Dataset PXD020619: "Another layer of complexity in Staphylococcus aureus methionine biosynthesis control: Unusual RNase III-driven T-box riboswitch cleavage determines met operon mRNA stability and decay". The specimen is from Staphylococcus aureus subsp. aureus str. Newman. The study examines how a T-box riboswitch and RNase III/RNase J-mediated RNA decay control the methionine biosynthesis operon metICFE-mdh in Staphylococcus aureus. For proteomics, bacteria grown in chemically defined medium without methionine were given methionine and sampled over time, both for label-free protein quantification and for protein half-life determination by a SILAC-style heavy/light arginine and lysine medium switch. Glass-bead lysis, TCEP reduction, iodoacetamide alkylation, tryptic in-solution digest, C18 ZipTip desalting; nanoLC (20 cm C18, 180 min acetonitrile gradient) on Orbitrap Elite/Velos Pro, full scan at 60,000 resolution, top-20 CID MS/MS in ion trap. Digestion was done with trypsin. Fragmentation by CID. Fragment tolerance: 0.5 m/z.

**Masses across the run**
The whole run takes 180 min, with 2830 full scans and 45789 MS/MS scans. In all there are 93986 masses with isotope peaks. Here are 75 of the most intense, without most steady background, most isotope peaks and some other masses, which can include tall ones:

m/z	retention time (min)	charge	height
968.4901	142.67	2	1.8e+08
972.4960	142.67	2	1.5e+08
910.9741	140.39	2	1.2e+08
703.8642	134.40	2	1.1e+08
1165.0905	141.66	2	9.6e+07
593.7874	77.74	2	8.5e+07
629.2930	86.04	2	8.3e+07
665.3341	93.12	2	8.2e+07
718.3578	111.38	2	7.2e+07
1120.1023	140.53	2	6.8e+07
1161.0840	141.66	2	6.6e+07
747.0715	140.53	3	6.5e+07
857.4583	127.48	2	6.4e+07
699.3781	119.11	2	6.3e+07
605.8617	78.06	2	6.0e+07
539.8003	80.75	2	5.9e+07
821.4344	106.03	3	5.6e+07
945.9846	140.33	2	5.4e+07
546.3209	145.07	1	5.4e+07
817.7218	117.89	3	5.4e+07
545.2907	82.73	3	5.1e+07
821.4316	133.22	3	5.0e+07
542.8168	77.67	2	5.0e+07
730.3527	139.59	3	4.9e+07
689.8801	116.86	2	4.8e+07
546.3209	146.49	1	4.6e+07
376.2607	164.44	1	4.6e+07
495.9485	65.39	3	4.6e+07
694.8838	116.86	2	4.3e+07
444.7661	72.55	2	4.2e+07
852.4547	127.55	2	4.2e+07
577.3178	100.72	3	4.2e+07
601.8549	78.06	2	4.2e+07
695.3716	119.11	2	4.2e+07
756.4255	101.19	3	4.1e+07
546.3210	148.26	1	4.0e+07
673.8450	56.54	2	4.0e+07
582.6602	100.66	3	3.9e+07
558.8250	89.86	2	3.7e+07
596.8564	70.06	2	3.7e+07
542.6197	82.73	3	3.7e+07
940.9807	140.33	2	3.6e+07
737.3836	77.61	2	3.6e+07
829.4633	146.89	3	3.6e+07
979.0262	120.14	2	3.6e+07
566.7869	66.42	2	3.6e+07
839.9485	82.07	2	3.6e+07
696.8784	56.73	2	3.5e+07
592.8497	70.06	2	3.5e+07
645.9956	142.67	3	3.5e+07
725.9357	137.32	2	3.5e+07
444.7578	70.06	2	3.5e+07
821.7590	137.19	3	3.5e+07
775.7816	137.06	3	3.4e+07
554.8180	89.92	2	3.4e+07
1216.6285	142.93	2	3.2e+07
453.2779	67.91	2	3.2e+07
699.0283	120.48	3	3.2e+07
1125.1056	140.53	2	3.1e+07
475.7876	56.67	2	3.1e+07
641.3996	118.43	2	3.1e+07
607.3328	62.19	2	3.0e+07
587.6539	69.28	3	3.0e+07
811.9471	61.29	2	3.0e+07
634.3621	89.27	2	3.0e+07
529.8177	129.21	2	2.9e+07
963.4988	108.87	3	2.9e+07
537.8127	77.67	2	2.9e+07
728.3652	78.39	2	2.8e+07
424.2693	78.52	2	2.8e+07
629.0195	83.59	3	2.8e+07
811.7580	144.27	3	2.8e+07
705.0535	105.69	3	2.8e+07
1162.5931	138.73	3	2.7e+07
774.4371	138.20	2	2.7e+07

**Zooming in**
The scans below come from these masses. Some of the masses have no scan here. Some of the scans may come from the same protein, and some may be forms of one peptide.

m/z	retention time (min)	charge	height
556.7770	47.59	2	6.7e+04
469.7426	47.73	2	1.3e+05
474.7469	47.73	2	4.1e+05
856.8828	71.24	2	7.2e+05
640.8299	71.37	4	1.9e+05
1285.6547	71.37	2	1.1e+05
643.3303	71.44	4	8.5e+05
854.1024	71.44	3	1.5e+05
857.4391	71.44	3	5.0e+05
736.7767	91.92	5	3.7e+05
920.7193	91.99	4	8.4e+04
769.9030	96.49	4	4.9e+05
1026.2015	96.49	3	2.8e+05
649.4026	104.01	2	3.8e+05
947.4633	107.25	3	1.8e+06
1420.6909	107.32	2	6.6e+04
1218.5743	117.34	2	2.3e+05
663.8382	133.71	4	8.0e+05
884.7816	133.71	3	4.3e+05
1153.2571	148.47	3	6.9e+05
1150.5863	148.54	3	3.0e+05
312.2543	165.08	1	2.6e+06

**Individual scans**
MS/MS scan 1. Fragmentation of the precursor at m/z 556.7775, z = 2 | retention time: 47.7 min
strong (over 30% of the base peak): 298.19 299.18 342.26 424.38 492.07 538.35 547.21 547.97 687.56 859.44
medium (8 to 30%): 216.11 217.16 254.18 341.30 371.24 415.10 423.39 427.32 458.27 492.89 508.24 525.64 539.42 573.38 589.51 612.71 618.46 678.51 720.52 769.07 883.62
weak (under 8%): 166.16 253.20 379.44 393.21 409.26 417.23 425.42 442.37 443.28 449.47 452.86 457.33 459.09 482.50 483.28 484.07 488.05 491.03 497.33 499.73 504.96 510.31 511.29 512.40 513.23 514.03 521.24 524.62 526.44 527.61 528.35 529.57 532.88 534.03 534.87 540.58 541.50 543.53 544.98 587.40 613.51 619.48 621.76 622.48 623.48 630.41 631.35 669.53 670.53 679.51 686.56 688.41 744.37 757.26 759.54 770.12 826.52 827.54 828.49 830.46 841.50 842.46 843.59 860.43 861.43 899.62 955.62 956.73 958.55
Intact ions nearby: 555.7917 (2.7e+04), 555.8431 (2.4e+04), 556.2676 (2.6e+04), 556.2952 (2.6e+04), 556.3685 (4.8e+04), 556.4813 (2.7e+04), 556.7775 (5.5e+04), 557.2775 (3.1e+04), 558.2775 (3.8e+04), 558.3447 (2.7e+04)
Ion assignments: 254.18 y2+; 720.52 y6+; 883.62 y7+; 393.21 b3+; 631.35 b5+; 744.37 b6+; 859.44 b7+; 958.55 b8+; 841.50 b7-H2O+; 842.46 b7-NH3+; 547.97 p-H2O++; 843.59 b7-NH3+ 13C; 860.43 b7+ 13C
Candidates, best first:
- NDYTHIDVK(+8.01) (confidence 0.99)
From: Phosphoribosylformylglycinamidine synthase subunit PurL (purL, A6QFS7)

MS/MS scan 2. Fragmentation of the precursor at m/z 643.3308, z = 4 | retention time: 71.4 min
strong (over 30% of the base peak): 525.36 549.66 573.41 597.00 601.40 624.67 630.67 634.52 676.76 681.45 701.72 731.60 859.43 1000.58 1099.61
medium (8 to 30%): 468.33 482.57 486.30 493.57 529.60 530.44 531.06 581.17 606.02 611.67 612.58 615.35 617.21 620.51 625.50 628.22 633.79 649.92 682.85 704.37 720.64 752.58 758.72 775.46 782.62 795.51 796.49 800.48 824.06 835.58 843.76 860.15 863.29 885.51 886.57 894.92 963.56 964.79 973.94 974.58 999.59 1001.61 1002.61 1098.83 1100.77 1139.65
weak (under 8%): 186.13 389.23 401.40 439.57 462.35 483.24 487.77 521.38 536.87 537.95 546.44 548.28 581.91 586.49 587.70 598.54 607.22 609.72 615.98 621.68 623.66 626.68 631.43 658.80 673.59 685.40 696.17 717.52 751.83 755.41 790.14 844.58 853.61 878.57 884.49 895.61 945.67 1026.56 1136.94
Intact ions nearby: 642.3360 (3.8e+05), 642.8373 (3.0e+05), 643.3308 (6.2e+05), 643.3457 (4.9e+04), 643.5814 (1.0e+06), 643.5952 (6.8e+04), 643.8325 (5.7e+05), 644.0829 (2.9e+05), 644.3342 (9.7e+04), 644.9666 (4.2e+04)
Ion assignments: 468.33 y4+; 525.36 y5+; 681.45 y7+; 782.62 y8+; 853.61 y9+; 685.40 y14++; 885.51 y18++; 704.37 b6+; 536.87 b10++; 601.40 b11++; 731.60 b13++; 795.51 b14++; 824.06 b15++; 549.66 b15+++; 859.43 b16++; 573.41 b16+++; 894.92 b17++; 597.00 b17+++; 945.67 b18++; 630.67 b18+++; 973.94 b19++; 701.72 b21+++; 758.72 b23+++; 963.56 y11-H2O+; 649.92 b12++ or b19+++
Candidates, best first:
- VESHNHPSAIEPYQGAATGVGGIIR(+10.01) (confidence 0.99)
From: Phosphoribosylformylglycinamidine synthase subunit PurL (purL, A6QFS7)

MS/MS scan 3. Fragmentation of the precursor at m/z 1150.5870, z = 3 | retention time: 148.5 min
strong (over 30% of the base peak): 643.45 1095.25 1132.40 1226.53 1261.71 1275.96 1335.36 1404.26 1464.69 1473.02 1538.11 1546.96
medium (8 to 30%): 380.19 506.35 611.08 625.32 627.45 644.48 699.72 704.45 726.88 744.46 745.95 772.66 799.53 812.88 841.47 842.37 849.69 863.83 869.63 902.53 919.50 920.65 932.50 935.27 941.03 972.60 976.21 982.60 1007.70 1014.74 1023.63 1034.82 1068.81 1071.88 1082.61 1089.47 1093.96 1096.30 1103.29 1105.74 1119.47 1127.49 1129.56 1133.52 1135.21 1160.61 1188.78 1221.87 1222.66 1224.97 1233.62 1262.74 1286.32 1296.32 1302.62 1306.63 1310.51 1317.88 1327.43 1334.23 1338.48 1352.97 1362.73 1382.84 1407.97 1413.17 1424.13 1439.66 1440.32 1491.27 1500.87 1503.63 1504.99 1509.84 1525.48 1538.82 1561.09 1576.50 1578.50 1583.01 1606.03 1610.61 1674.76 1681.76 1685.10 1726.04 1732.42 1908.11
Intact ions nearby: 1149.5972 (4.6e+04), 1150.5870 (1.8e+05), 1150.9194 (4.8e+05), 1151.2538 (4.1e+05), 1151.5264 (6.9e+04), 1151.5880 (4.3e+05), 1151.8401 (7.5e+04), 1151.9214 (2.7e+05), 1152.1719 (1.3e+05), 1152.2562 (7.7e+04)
Ion assignments: 643.45 y6+; 919.50 y8+; 1261.71 y11+; 1538.82 y13+; 941.03 y16++; 1082.61 y19++; 1132.40 y20++; 1226.53 y22++; 1275.96 y23++; 1424.13 y26++; 1473.02 y27++; 506.35 b5+; 704.45 b7+; 1095.25 b21++; 1404.26 b26++; 625.32 y6-H2O+; 644.48 y6+ 13C; 1262.74 y11+ 13C
Candidates, best first:
- GTSIFPTPVVGMVGLIENVNYLNDFEPQVGDK (confidence 0.90)
From: Phosphoribosylformylglycinamidine synthase subunit PurL (purL, A6QFS7)

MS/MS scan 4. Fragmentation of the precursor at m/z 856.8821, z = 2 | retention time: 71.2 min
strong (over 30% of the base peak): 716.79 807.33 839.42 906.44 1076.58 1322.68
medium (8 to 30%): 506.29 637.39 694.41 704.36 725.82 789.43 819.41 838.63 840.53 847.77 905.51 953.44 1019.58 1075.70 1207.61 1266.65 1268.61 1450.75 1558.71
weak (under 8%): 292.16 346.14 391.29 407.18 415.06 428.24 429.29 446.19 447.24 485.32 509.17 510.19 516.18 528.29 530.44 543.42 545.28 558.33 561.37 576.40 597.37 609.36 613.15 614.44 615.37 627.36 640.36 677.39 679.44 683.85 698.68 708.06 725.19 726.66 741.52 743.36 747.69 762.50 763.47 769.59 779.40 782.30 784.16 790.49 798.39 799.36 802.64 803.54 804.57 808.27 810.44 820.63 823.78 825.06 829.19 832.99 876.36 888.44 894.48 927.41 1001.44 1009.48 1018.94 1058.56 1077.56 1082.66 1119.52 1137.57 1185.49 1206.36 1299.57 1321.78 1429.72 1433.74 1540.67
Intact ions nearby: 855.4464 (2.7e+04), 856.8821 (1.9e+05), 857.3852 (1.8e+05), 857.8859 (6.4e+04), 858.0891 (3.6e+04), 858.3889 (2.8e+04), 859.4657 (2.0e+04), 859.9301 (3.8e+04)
Ion assignments: 447.24 y3+; 576.40 y4+; 704.36 y5+; 819.41 y6+; 906.44 y7+; 1019.58 y8+; 1076.58 y9+; 1207.61 y10+; 1322.68 y11+; 1450.75 y12+; 725.82 y12++; 391.29 b3+; 506.29 b4+; 637.39 b5+; 694.41 b6+; 894.48 b8+; 1009.48 b9+; 1137.57 b10+; 1266.65 b11+; 1429.72 b12+; 1558.71 b13+; 558.33 y4-H2O+; 888.44 y7-H2O+; 1001.44 y8-H2O+; 1058.56 y9-H2O+; 1433.74 y12-NH3+; 716.79 y12-H2O++; 677.39 b6-NH3+; 789.43 b7-H2O+; 1119.52 b10-H2O+; 1540.67 b13-H2O+; 609.36 a5+; 779.40 a7+; 807.33 y13++ or b7+; 847.77 p-H2O++; 1077.56 y9+ 13C
Candidates, best first:
- VYQDMGLSDQEYEK(+8.01) (confidence 0.99)
From: Phosphoribosylformylglycinamidine synthase subunit PurL (purL, A6QFS7)

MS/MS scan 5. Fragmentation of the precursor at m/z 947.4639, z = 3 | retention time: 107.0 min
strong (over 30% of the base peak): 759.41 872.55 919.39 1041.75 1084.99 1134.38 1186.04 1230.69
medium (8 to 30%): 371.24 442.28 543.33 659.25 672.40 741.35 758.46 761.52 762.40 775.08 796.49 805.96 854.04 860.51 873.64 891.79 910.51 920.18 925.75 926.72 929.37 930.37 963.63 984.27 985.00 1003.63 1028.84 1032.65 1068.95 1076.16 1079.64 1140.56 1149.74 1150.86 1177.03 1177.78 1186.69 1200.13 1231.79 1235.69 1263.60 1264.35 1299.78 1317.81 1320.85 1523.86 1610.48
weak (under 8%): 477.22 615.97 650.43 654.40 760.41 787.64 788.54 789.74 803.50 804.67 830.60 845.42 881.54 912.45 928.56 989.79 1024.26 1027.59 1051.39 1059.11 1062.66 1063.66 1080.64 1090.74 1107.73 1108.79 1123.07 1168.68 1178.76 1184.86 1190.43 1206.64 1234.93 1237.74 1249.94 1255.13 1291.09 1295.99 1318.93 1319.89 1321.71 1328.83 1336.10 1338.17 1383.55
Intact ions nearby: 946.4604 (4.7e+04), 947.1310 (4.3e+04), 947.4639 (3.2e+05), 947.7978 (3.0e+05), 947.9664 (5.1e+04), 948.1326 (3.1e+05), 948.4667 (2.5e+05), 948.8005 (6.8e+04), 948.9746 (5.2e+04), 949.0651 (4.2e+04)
Ion assignments: 442.28 y3+; 543.33 y4+; 672.40 y5+; 759.41 y6+; 872.55 y7+; 1003.63 y8+; 1134.38 y9+; 1263.60 y10+; 1523.86 y12+; 762.40 y12++; 805.96 y13++; 1186.04 y20++; 1235.69 y21++; 371.24 b3+; 963.63 b8+; 1230.69 b11+; 615.97 b11++; 1317.81 b12+; 854.04 b15++; 919.39 b16++; 985.00 b17++; 1041.75 b18++; 1084.99 b19++; 1149.74 b20++; 1200.13 b21++; 1264.35 b22++; 1328.83 b23++; 654.40 y5-H2O+; 741.35 y6-H2O+; 1076.16 b19-H2O++; 1255.13 b22-H2O++; 1032.65 a9+ or b18-H2O++; 1299.78 y22++ or b12-H2O+; 760.41 y6+ 13C; 873.64 y7+ 13C; 1231.79 b11+ 13C; 1318.93 b12+ 13C
Candidates, best first:
- LEQVPTR(+10.01)EPGISPYEMMLSETQER(+10.01) (confidence 0.99)
From: Phosphoribosylformylglycinamidine synthase subunit PurL (purL, A6QFS7)

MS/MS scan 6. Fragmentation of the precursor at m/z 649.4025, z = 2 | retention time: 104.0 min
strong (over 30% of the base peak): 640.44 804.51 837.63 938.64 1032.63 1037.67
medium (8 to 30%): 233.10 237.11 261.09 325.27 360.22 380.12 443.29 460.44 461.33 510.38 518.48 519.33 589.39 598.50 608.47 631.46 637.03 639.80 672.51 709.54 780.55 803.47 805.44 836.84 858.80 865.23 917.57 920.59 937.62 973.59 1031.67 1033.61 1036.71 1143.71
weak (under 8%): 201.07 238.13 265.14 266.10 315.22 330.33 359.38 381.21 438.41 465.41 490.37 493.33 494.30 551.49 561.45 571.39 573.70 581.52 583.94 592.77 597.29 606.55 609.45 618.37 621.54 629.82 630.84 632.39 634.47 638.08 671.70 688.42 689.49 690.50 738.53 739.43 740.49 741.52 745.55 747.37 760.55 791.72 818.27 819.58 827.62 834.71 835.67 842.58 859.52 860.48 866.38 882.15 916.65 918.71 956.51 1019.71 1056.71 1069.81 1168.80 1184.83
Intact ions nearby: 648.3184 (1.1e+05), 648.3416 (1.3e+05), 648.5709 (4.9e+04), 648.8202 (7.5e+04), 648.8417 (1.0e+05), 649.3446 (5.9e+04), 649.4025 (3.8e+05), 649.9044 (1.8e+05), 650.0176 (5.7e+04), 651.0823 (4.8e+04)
Ion assignments: 325.27 y3+; 438.41 y4+; 551.49 y5+; 608.47 y6+; 709.54 y7+; 780.55 y8+; 837.63 y9+; 938.64 y10+; 1037.67 y11+; 519.33 y11++; 1184.83 y12+; 261.09 b2+; 360.22 b3+; 461.33 b4+; 518.48 b5+; 589.39 b6+; 747.37 b8+; 860.48 b9+; 973.59 b10+; 1143.71 b12+; 819.58 y9-H2O+; 920.59 y10-H2O+; 1019.71 y11-H2O+; 510.38 y11-H2O++; 443.29 b4-H2O+; 571.39 b6-H2O+; 672.51 b7-H2O+; 842.58 b9-H2O+; 233.10 a2+; 490.37 a5+; 640.44 p-H2O++; 609.45 y6+ 13C
Candidates, best first:
- IFVTGATGLIGIK(+8.01) (confidence 0.99)
From: NAD dependent epimerase/dehydratase family protein (NWMN_2341, A0A0H3KIN8)

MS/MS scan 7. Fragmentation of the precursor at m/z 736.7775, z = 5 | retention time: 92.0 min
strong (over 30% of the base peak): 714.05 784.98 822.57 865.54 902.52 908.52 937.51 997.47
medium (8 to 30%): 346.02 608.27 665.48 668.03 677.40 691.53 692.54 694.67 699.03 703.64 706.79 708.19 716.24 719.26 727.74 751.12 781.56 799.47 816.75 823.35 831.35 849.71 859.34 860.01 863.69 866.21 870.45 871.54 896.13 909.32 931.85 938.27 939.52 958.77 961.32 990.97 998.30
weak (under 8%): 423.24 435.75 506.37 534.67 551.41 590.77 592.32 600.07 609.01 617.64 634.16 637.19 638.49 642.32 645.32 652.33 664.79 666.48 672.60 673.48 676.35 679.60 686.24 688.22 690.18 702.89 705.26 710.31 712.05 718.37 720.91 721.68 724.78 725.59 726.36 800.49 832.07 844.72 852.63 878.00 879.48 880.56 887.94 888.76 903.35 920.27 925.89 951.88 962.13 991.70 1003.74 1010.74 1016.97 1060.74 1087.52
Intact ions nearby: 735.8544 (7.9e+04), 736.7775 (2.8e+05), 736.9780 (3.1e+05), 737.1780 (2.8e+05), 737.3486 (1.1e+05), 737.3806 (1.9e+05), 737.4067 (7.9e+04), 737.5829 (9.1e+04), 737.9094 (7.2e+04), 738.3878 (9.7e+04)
Ion assignments: 691.53 y6+; 863.69 y8+; 694.67 y13++; 784.98 y21+++; 822.57 y22+++; 865.54 y23+++; 908.52 y24+++; 423.24 b4+; 551.41 b6+; 652.33 b7+; 799.47 b8+; 870.45 b9+; 608.27 b12++; 902.52 b25+++; 939.52 b10-H2O+; 997.47 y18++ or b28+++; 692.54 y6+ 13C; 800.49 b8+ 13C; 871.54 b9+ 13C
Candidates, best first:
- DGIHGATFASEELTEESESK(+8.01)R(+10.01)PSVQIGDPFVGK(+8.01)K(+8.01) (confidence 0.99)
From: Phosphoribosylformylglycinamidine synthase subunit PurL (purL, A6QFS7)

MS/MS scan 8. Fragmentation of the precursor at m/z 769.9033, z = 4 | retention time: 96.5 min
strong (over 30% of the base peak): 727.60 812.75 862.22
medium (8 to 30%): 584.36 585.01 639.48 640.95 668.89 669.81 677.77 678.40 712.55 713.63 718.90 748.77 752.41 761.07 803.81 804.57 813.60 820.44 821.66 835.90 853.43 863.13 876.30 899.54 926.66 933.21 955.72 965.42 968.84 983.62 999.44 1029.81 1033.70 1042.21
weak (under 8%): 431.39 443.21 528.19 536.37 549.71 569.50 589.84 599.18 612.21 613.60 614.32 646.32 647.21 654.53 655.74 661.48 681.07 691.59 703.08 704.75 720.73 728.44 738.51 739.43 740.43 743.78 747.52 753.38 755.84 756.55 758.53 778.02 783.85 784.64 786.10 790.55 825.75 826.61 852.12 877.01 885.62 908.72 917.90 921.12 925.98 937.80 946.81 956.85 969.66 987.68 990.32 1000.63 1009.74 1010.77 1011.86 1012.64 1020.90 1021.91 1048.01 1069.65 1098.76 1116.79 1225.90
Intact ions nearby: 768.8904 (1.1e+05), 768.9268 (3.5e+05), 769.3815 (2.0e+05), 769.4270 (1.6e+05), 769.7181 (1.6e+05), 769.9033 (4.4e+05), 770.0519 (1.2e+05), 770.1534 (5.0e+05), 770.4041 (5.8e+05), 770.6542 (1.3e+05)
Ion assignments: 926.66 y9+; 640.95 y12++; 748.77 y14++; 812.75 y16++; 862.22 y17++; 820.44 b6+; 983.62 b7+; 727.60 b11++; 955.72 b16++; 965.42 b7-H2O+
Candidates, best first:
- HYLYDQYDQQVGANTIIKPGLQASVVR (confidence 0.99)
From: Phosphoribosylformylglycinamidine synthase subunit PurL (purL, A6QFS7)

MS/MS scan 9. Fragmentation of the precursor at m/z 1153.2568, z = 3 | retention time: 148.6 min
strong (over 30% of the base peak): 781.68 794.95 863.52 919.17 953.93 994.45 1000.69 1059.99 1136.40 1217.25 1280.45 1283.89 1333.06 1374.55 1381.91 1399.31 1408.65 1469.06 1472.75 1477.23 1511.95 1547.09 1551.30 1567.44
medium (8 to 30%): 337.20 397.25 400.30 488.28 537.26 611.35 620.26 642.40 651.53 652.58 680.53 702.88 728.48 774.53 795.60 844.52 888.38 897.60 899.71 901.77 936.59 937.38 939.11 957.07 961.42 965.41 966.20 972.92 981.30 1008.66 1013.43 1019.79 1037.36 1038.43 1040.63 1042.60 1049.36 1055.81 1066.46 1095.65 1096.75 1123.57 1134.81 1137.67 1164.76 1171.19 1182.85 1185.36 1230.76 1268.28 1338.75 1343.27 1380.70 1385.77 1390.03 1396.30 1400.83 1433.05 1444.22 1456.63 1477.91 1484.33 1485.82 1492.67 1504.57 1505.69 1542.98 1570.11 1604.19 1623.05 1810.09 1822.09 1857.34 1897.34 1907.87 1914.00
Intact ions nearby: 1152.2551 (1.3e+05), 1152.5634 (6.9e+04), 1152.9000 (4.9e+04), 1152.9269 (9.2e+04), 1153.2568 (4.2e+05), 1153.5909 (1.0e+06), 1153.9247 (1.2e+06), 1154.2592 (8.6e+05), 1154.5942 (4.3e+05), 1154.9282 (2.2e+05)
Ion assignments: 651.53 y6+; 1042.60 y9+; 1136.40 y20++; 1477.23 y27++; 1456.63 b15+; 1013.43 b20++; 537.26 y5-NH3+; 488.28 b5-H2O+
Candidates, best first:
- GTSIFPTPVVGMVGLIENVNYLNDFEPQVGDK(+8.01) (confidence 0.25)
From: Phosphoribosylformylglycinamidine synthase subunit PurL (purL, A6QFS7), if the peptide is right

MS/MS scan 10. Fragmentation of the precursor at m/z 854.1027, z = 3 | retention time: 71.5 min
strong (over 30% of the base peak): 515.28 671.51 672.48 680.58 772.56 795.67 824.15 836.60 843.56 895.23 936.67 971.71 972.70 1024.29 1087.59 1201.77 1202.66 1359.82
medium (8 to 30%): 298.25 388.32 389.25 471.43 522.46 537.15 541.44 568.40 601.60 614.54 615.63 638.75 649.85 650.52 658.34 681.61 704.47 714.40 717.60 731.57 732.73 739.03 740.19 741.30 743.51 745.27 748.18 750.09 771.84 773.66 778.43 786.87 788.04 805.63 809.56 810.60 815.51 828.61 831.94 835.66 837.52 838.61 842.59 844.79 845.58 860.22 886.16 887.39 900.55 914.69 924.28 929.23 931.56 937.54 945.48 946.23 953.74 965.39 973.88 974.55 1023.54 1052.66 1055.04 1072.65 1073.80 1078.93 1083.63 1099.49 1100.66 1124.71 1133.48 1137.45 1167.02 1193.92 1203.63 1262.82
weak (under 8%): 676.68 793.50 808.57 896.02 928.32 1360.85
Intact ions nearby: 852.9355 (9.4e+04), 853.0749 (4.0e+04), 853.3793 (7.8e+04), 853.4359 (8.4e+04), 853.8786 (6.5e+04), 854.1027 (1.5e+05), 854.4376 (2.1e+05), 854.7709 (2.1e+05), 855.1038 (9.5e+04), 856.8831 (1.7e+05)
Against scan 2, this peptide measures about 10.01 Da lighter. The peaks in common include scan 2's b6+, b11++, b13++, b14++, b15++, b17++ and b18++. Shifted by that mass, divided by the ion's charge: scan 2's y5+ to 515.28, y7+ to 671.51, y8+ to 772.56, y9+ to 843.56, y14++ to 680.58.
Ion assignments: 515.28 y5+; 614.54 y6+; 671.51 y7+; 772.56 y8+; 843.56 y9+; 914.69 y10+; 971.71 y11+; 1262.82 y13+; 1359.82 y14+; 680.58 y14++; 745.27 y15++; 929.23 y19++; 704.47 b6+; 1072.65 b10+; 1201.77 b11+; 601.60 b11++; 731.57 b13++; 795.67 b14++; 824.15 b15++; 895.23 b17++; 945.48 b18++; 1023.54 b20++; 1193.92 b24++; 298.25 b3-H2O+; 886.16 b17-H2O++; 936.67 b18-H2O++; 931.56 a9+; 649.85 b12++ or b19+++; 615.63 y6+ 13C; 672.48 y7+ 13C; 773.66 y8+ 13C; 972.70 y11+ 13C; 1073.80 b10+ 13C; 1202.66 b11+ 13C; 1360.85 y14+ 13C
Candidates, best first:
- VESHNHPSAIEPYQGAATGVGGIIR (confidence 0.99)
From: Phosphoribosylformylglycinamidine synthase subunit PurL (purL, A6QFS7)

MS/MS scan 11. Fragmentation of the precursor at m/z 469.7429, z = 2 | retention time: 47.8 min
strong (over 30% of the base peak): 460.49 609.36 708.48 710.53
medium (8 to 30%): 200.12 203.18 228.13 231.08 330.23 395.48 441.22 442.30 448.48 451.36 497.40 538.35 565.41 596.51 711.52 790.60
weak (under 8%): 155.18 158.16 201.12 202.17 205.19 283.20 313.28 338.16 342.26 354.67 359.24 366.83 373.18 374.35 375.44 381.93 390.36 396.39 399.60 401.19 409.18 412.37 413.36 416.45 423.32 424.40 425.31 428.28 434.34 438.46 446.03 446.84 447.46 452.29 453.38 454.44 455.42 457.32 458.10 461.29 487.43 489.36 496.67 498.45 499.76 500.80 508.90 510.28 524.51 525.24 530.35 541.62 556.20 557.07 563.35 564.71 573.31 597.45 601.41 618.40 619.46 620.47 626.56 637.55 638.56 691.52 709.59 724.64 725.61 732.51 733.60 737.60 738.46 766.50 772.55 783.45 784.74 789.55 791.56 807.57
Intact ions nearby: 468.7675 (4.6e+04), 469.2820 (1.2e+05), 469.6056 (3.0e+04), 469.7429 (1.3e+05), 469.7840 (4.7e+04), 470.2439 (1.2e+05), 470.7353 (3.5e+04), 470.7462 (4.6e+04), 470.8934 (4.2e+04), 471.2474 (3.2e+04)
Ion assignments: 338.16 y2+; 409.18 y3+; 538.35 y4+; 609.36 y5+; 708.48 y6+; 807.57 y7+; 231.08 b2+; 330.23 b3+; 401.19 b4+; 530.35 b5+; 601.41 b6+; 158.16 y1-NH3+; 395.48 y7-H2O++; 203.18 a2+; 460.49 p-H2O++; 709.59 y6+ 13C
Candidates, best first:
- MVVAEAYR (confidence 0.99)
From: Phosphoribosylformylglycinamidine synthase subunit PurL (purL, A6QFS7)

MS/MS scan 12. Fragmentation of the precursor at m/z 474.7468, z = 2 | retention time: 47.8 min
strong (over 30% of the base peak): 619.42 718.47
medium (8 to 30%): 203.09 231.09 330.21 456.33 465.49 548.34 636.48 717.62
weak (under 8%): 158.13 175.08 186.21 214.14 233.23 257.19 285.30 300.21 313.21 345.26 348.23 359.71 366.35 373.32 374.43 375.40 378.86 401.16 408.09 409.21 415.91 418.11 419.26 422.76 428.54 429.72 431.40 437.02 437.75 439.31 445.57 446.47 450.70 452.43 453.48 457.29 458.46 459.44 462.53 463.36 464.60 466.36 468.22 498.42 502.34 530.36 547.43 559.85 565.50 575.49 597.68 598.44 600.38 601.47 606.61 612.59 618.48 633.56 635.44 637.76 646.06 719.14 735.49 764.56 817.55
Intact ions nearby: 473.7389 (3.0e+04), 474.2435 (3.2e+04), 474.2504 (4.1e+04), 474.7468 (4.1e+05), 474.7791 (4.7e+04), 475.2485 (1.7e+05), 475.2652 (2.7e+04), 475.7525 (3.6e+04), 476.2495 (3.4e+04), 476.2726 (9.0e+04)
Against scan 11, the neutral mass is about 10.01 Da heavier. The peaks in common include scan 11's b2+ and b3+. Moved by the same mass: scan 11's y2+ to 348.23, y3+ to 419.26, y4+ to 548.34, y5+ to 619.42, y6+ to 718.47.
Ion assignments: 348.23 y2+; 419.26 y3+; 548.34 y4+; 619.42 y5+; 718.47 y6+; 359.71 y6++; 817.55 y7+; 231.09 b2+; 330.21 b3+; 203.09 a2+
Candidates, best first:
- MVVAEAYR(+10.01) (confidence 0.99)
From: Phosphoribosylformylglycinamidine synthase subunit PurL (purL, A6QFS7)

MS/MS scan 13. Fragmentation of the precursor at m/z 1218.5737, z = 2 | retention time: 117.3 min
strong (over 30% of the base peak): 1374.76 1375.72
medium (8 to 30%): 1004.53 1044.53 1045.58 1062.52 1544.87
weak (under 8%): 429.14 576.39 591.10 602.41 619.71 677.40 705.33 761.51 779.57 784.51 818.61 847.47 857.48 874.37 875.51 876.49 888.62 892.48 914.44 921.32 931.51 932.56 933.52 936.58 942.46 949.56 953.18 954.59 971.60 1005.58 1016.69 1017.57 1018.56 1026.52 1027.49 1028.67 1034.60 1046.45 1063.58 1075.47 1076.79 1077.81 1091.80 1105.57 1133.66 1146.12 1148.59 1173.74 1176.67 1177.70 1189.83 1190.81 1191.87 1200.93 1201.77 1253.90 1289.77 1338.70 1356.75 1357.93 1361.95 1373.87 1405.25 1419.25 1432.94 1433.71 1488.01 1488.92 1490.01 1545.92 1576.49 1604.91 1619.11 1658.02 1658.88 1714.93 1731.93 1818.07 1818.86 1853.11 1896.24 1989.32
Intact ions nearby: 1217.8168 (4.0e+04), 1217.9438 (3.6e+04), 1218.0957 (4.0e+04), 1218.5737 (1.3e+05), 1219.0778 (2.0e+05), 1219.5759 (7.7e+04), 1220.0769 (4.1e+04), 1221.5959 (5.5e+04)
Ion assignments: 705.33 y5+; 818.61 y6+; 1004.53 y8+; 1075.47 y9+; 1176.67 y10+; 1374.76 y12+; 1488.01 y13+; 1544.87 y14+; 1818.07 y16+; 1076.79 y19++; 1133.66 y21++; 892.48 b9+; 949.56 b10+; 1062.52 b11+; 1432.94 b15+; 1356.75 y12-H2O+; 874.37 b9-H2O+; 932.56 b10-NH3+; 1044.53 b11-H2O+; 1034.60 a11+; 933.52 b10-NH3+ 13C; 1005.58 y8+ 13C; 1063.58 b11+ 13C; 1177.70 y10+ 13C; 1357.93 y12-H2O+ 13C; 1375.72 y12+ 13C; 1488.92 y13+ 13C; 1545.92 y14+ 13C
Candidates, best first:
- GIGGYGNC(+57.02)IGIPTTAGEIEFDER(+10.01) (confidence 0.99)
From: Phosphoribosylformylglycinamidine synthase subunit PurL (purL, A6QFS7)

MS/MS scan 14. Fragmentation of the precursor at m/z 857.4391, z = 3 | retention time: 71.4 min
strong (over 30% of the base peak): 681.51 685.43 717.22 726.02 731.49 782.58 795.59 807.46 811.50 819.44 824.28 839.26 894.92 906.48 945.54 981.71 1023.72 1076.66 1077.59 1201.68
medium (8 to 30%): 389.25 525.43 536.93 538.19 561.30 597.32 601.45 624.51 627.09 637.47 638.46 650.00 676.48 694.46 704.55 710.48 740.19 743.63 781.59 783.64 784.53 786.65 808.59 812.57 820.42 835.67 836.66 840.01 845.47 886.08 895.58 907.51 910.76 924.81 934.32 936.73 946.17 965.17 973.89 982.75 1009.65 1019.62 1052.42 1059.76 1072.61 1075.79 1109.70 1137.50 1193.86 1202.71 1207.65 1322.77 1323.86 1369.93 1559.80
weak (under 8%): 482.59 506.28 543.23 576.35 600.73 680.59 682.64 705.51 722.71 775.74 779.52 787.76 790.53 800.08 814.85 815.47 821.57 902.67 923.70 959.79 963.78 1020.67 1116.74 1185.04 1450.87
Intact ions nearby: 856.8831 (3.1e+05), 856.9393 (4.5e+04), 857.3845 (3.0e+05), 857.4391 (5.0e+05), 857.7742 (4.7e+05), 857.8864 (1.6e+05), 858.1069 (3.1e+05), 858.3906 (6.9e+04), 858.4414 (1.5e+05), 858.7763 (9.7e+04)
Same neutral mass as scan 2, in a different charge state and at about the same time. Shared peaks include that scan's b15++, b17++, b17+++, b18++, y5+, y7+, y8+ and y14++.
Ion assignments: 525.43 y5+; 624.51 y6+; 681.51 y7+; 782.58 y8+; 981.71 y11+; 1109.70 y12+; 1369.93 y14+; 685.43 y14++; 934.32 y19++; 1059.76 y21++; 704.55 b6+; 1072.61 b10+; 536.93 b10++; 1201.68 b11+; 601.45 b11++; 731.49 b13++; 795.59 b14++; 824.28 b15++; 894.92 b17++; 597.32 b17+++; 945.54 b18++; 1023.72 b20++; 1052.42 b21++; 1193.86 b24++; 963.78 y11-H2O+; 786.65 b14-H2O++; 936.73 b18-H2O++; 965.17 b19-H2O++; 650.00 b12++ or b19+++; 682.64 y7+ 13C; 705.51 b6+ 13C; 783.64 y8+ 13C; 982.75 y11+ 13C; 1202.71 b11+ 13C
Candidates, best first:
- VESHNHPSAIEPYQGAATGVGGIIR(+10.01) (confidence 0.99)
From: Phosphoribosylformylglycinamidine synthase subunit PurL (purL, A6QFS7)

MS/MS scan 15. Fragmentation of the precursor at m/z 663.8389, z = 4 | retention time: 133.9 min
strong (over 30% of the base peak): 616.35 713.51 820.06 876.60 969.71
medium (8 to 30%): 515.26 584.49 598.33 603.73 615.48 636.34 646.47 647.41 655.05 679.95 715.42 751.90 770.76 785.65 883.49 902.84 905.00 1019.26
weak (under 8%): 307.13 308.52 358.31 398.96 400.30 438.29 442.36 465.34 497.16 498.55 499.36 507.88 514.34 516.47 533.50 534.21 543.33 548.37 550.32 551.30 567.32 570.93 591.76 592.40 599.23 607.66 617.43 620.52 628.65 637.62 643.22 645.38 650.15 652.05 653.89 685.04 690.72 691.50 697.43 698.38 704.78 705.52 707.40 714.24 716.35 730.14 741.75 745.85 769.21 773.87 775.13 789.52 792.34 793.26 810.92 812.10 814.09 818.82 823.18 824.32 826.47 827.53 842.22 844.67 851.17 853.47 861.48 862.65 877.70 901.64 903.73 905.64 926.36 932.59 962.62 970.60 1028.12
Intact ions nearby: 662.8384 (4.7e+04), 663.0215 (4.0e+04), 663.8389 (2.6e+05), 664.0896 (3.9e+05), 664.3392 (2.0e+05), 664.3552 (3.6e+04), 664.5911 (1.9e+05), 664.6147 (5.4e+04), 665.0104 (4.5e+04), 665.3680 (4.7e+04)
Ion assignments: 400.30 y3+; 515.26 y4+; 616.35 y5+; 715.42 y6+; 770.76 b13++; 820.06 b14++; 876.60 b15++; 905.00 b16++; 603.73 b16+++; 969.71 b17++; 1019.26 b18++; 679.95 b18+++; 713.51 b19+++; 751.90 b20+++; 785.65 b21+++; 598.33 y5-H2O+; 636.34 b5+ or y12++; 883.49 y16++ or y8-H2O+; 617.43 y5+ 13C; 716.35 y6+ 13C
Candidates, best first:
- FLDLFDK(+8.01)HELDSAVIGEVTDTNR(+10.01) (confidence 0.99)
From: Phosphoribosylformylglycinamidine synthase subunit PurL (purL, A6QFS7)

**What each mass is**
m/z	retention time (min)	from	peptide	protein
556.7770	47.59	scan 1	NDYTHIDVK(+8.01)	purL
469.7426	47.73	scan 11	MVVAEAYR	purL
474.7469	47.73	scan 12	MVVAEAYR(+10.01)	purL
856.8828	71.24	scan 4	VYQDMGLSDQEYEK(+8.01)	purL
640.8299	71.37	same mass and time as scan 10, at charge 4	VESHNHPSAIEPYQGAATGVGGIIR	purL
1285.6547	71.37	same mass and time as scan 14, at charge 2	VESHNHPSAIEPYQGAATGVGGIIR(+10.01)	purL
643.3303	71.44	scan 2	VESHNHPSAIEPYQGAATGVGGIIR(+10.01)	purL
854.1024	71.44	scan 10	VESHNHPSAIEPYQGAATGVGGIIR	purL
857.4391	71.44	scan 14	VESHNHPSAIEPYQGAATGVGGIIR(+10.01)	purL
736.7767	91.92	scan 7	DGIHGATFASEELTEESESK(+8.01)R(+10.01)PSVQIGDPFVGK(+8.01)K(+8.01)	purL
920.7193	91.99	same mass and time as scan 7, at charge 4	DGIHGATFASEELTEESESK(+8.01)R(+10.01)PSVQIGDPFVGK(+8.01)K(+8.01)	purL
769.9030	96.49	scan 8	HYLYDQYDQQVGANTIIKPGLQASVVR	purL
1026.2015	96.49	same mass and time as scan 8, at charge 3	HYLYDQYDQQVGANTIIKPGLQASVVR	purL
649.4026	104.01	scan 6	IFVTGATGLIGIK(+8.01)	NAD dependent epimerase/dehydratase family protein (A0A0H3KIN8)
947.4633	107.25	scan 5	LEQVPTR(+10.01)EPGISPYEMMLSETQER(+10.01)	purL
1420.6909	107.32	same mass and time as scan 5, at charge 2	LEQVPTR(+10.01)EPGISPYEMMLSETQER(+10.01)	purL
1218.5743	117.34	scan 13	GIGGYGNC(+57.02)IGIPTTAGEIEFDER(+10.01)	purL
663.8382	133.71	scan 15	FLDLFDK(+8.01)HELDSAVIGEVTDTNR(+10.01)	purL
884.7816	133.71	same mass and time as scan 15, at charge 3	FLDLFDK(+8.01)HELDSAVIGEVTDTNR(+10.01)	purL
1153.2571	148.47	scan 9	GTSIFPTPVVGMVGLIENVNYLNDFEPQVGDK(+8.01) (only a guess)	purL, if the peptide is right
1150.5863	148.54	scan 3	GTSIFPTPVVGMVGLIENVNYLNDFEPQVGDK	purL
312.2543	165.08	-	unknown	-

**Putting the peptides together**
- Scans 1, 2, 3, 4, 5, 7, 8, 10, 11, 12, 13, 14 and 15: 10 peptides of Phosphoribosylformylglycinamidine synthase subunit PurL (purL, A6QFS7). These scans cover residues 17-30, 97-121, 157-179, 221-254, 298-321, 334-356, 395-403, 419-445, 474-481 and 542-573 of its 729 residues. Scan 9 may belong here too.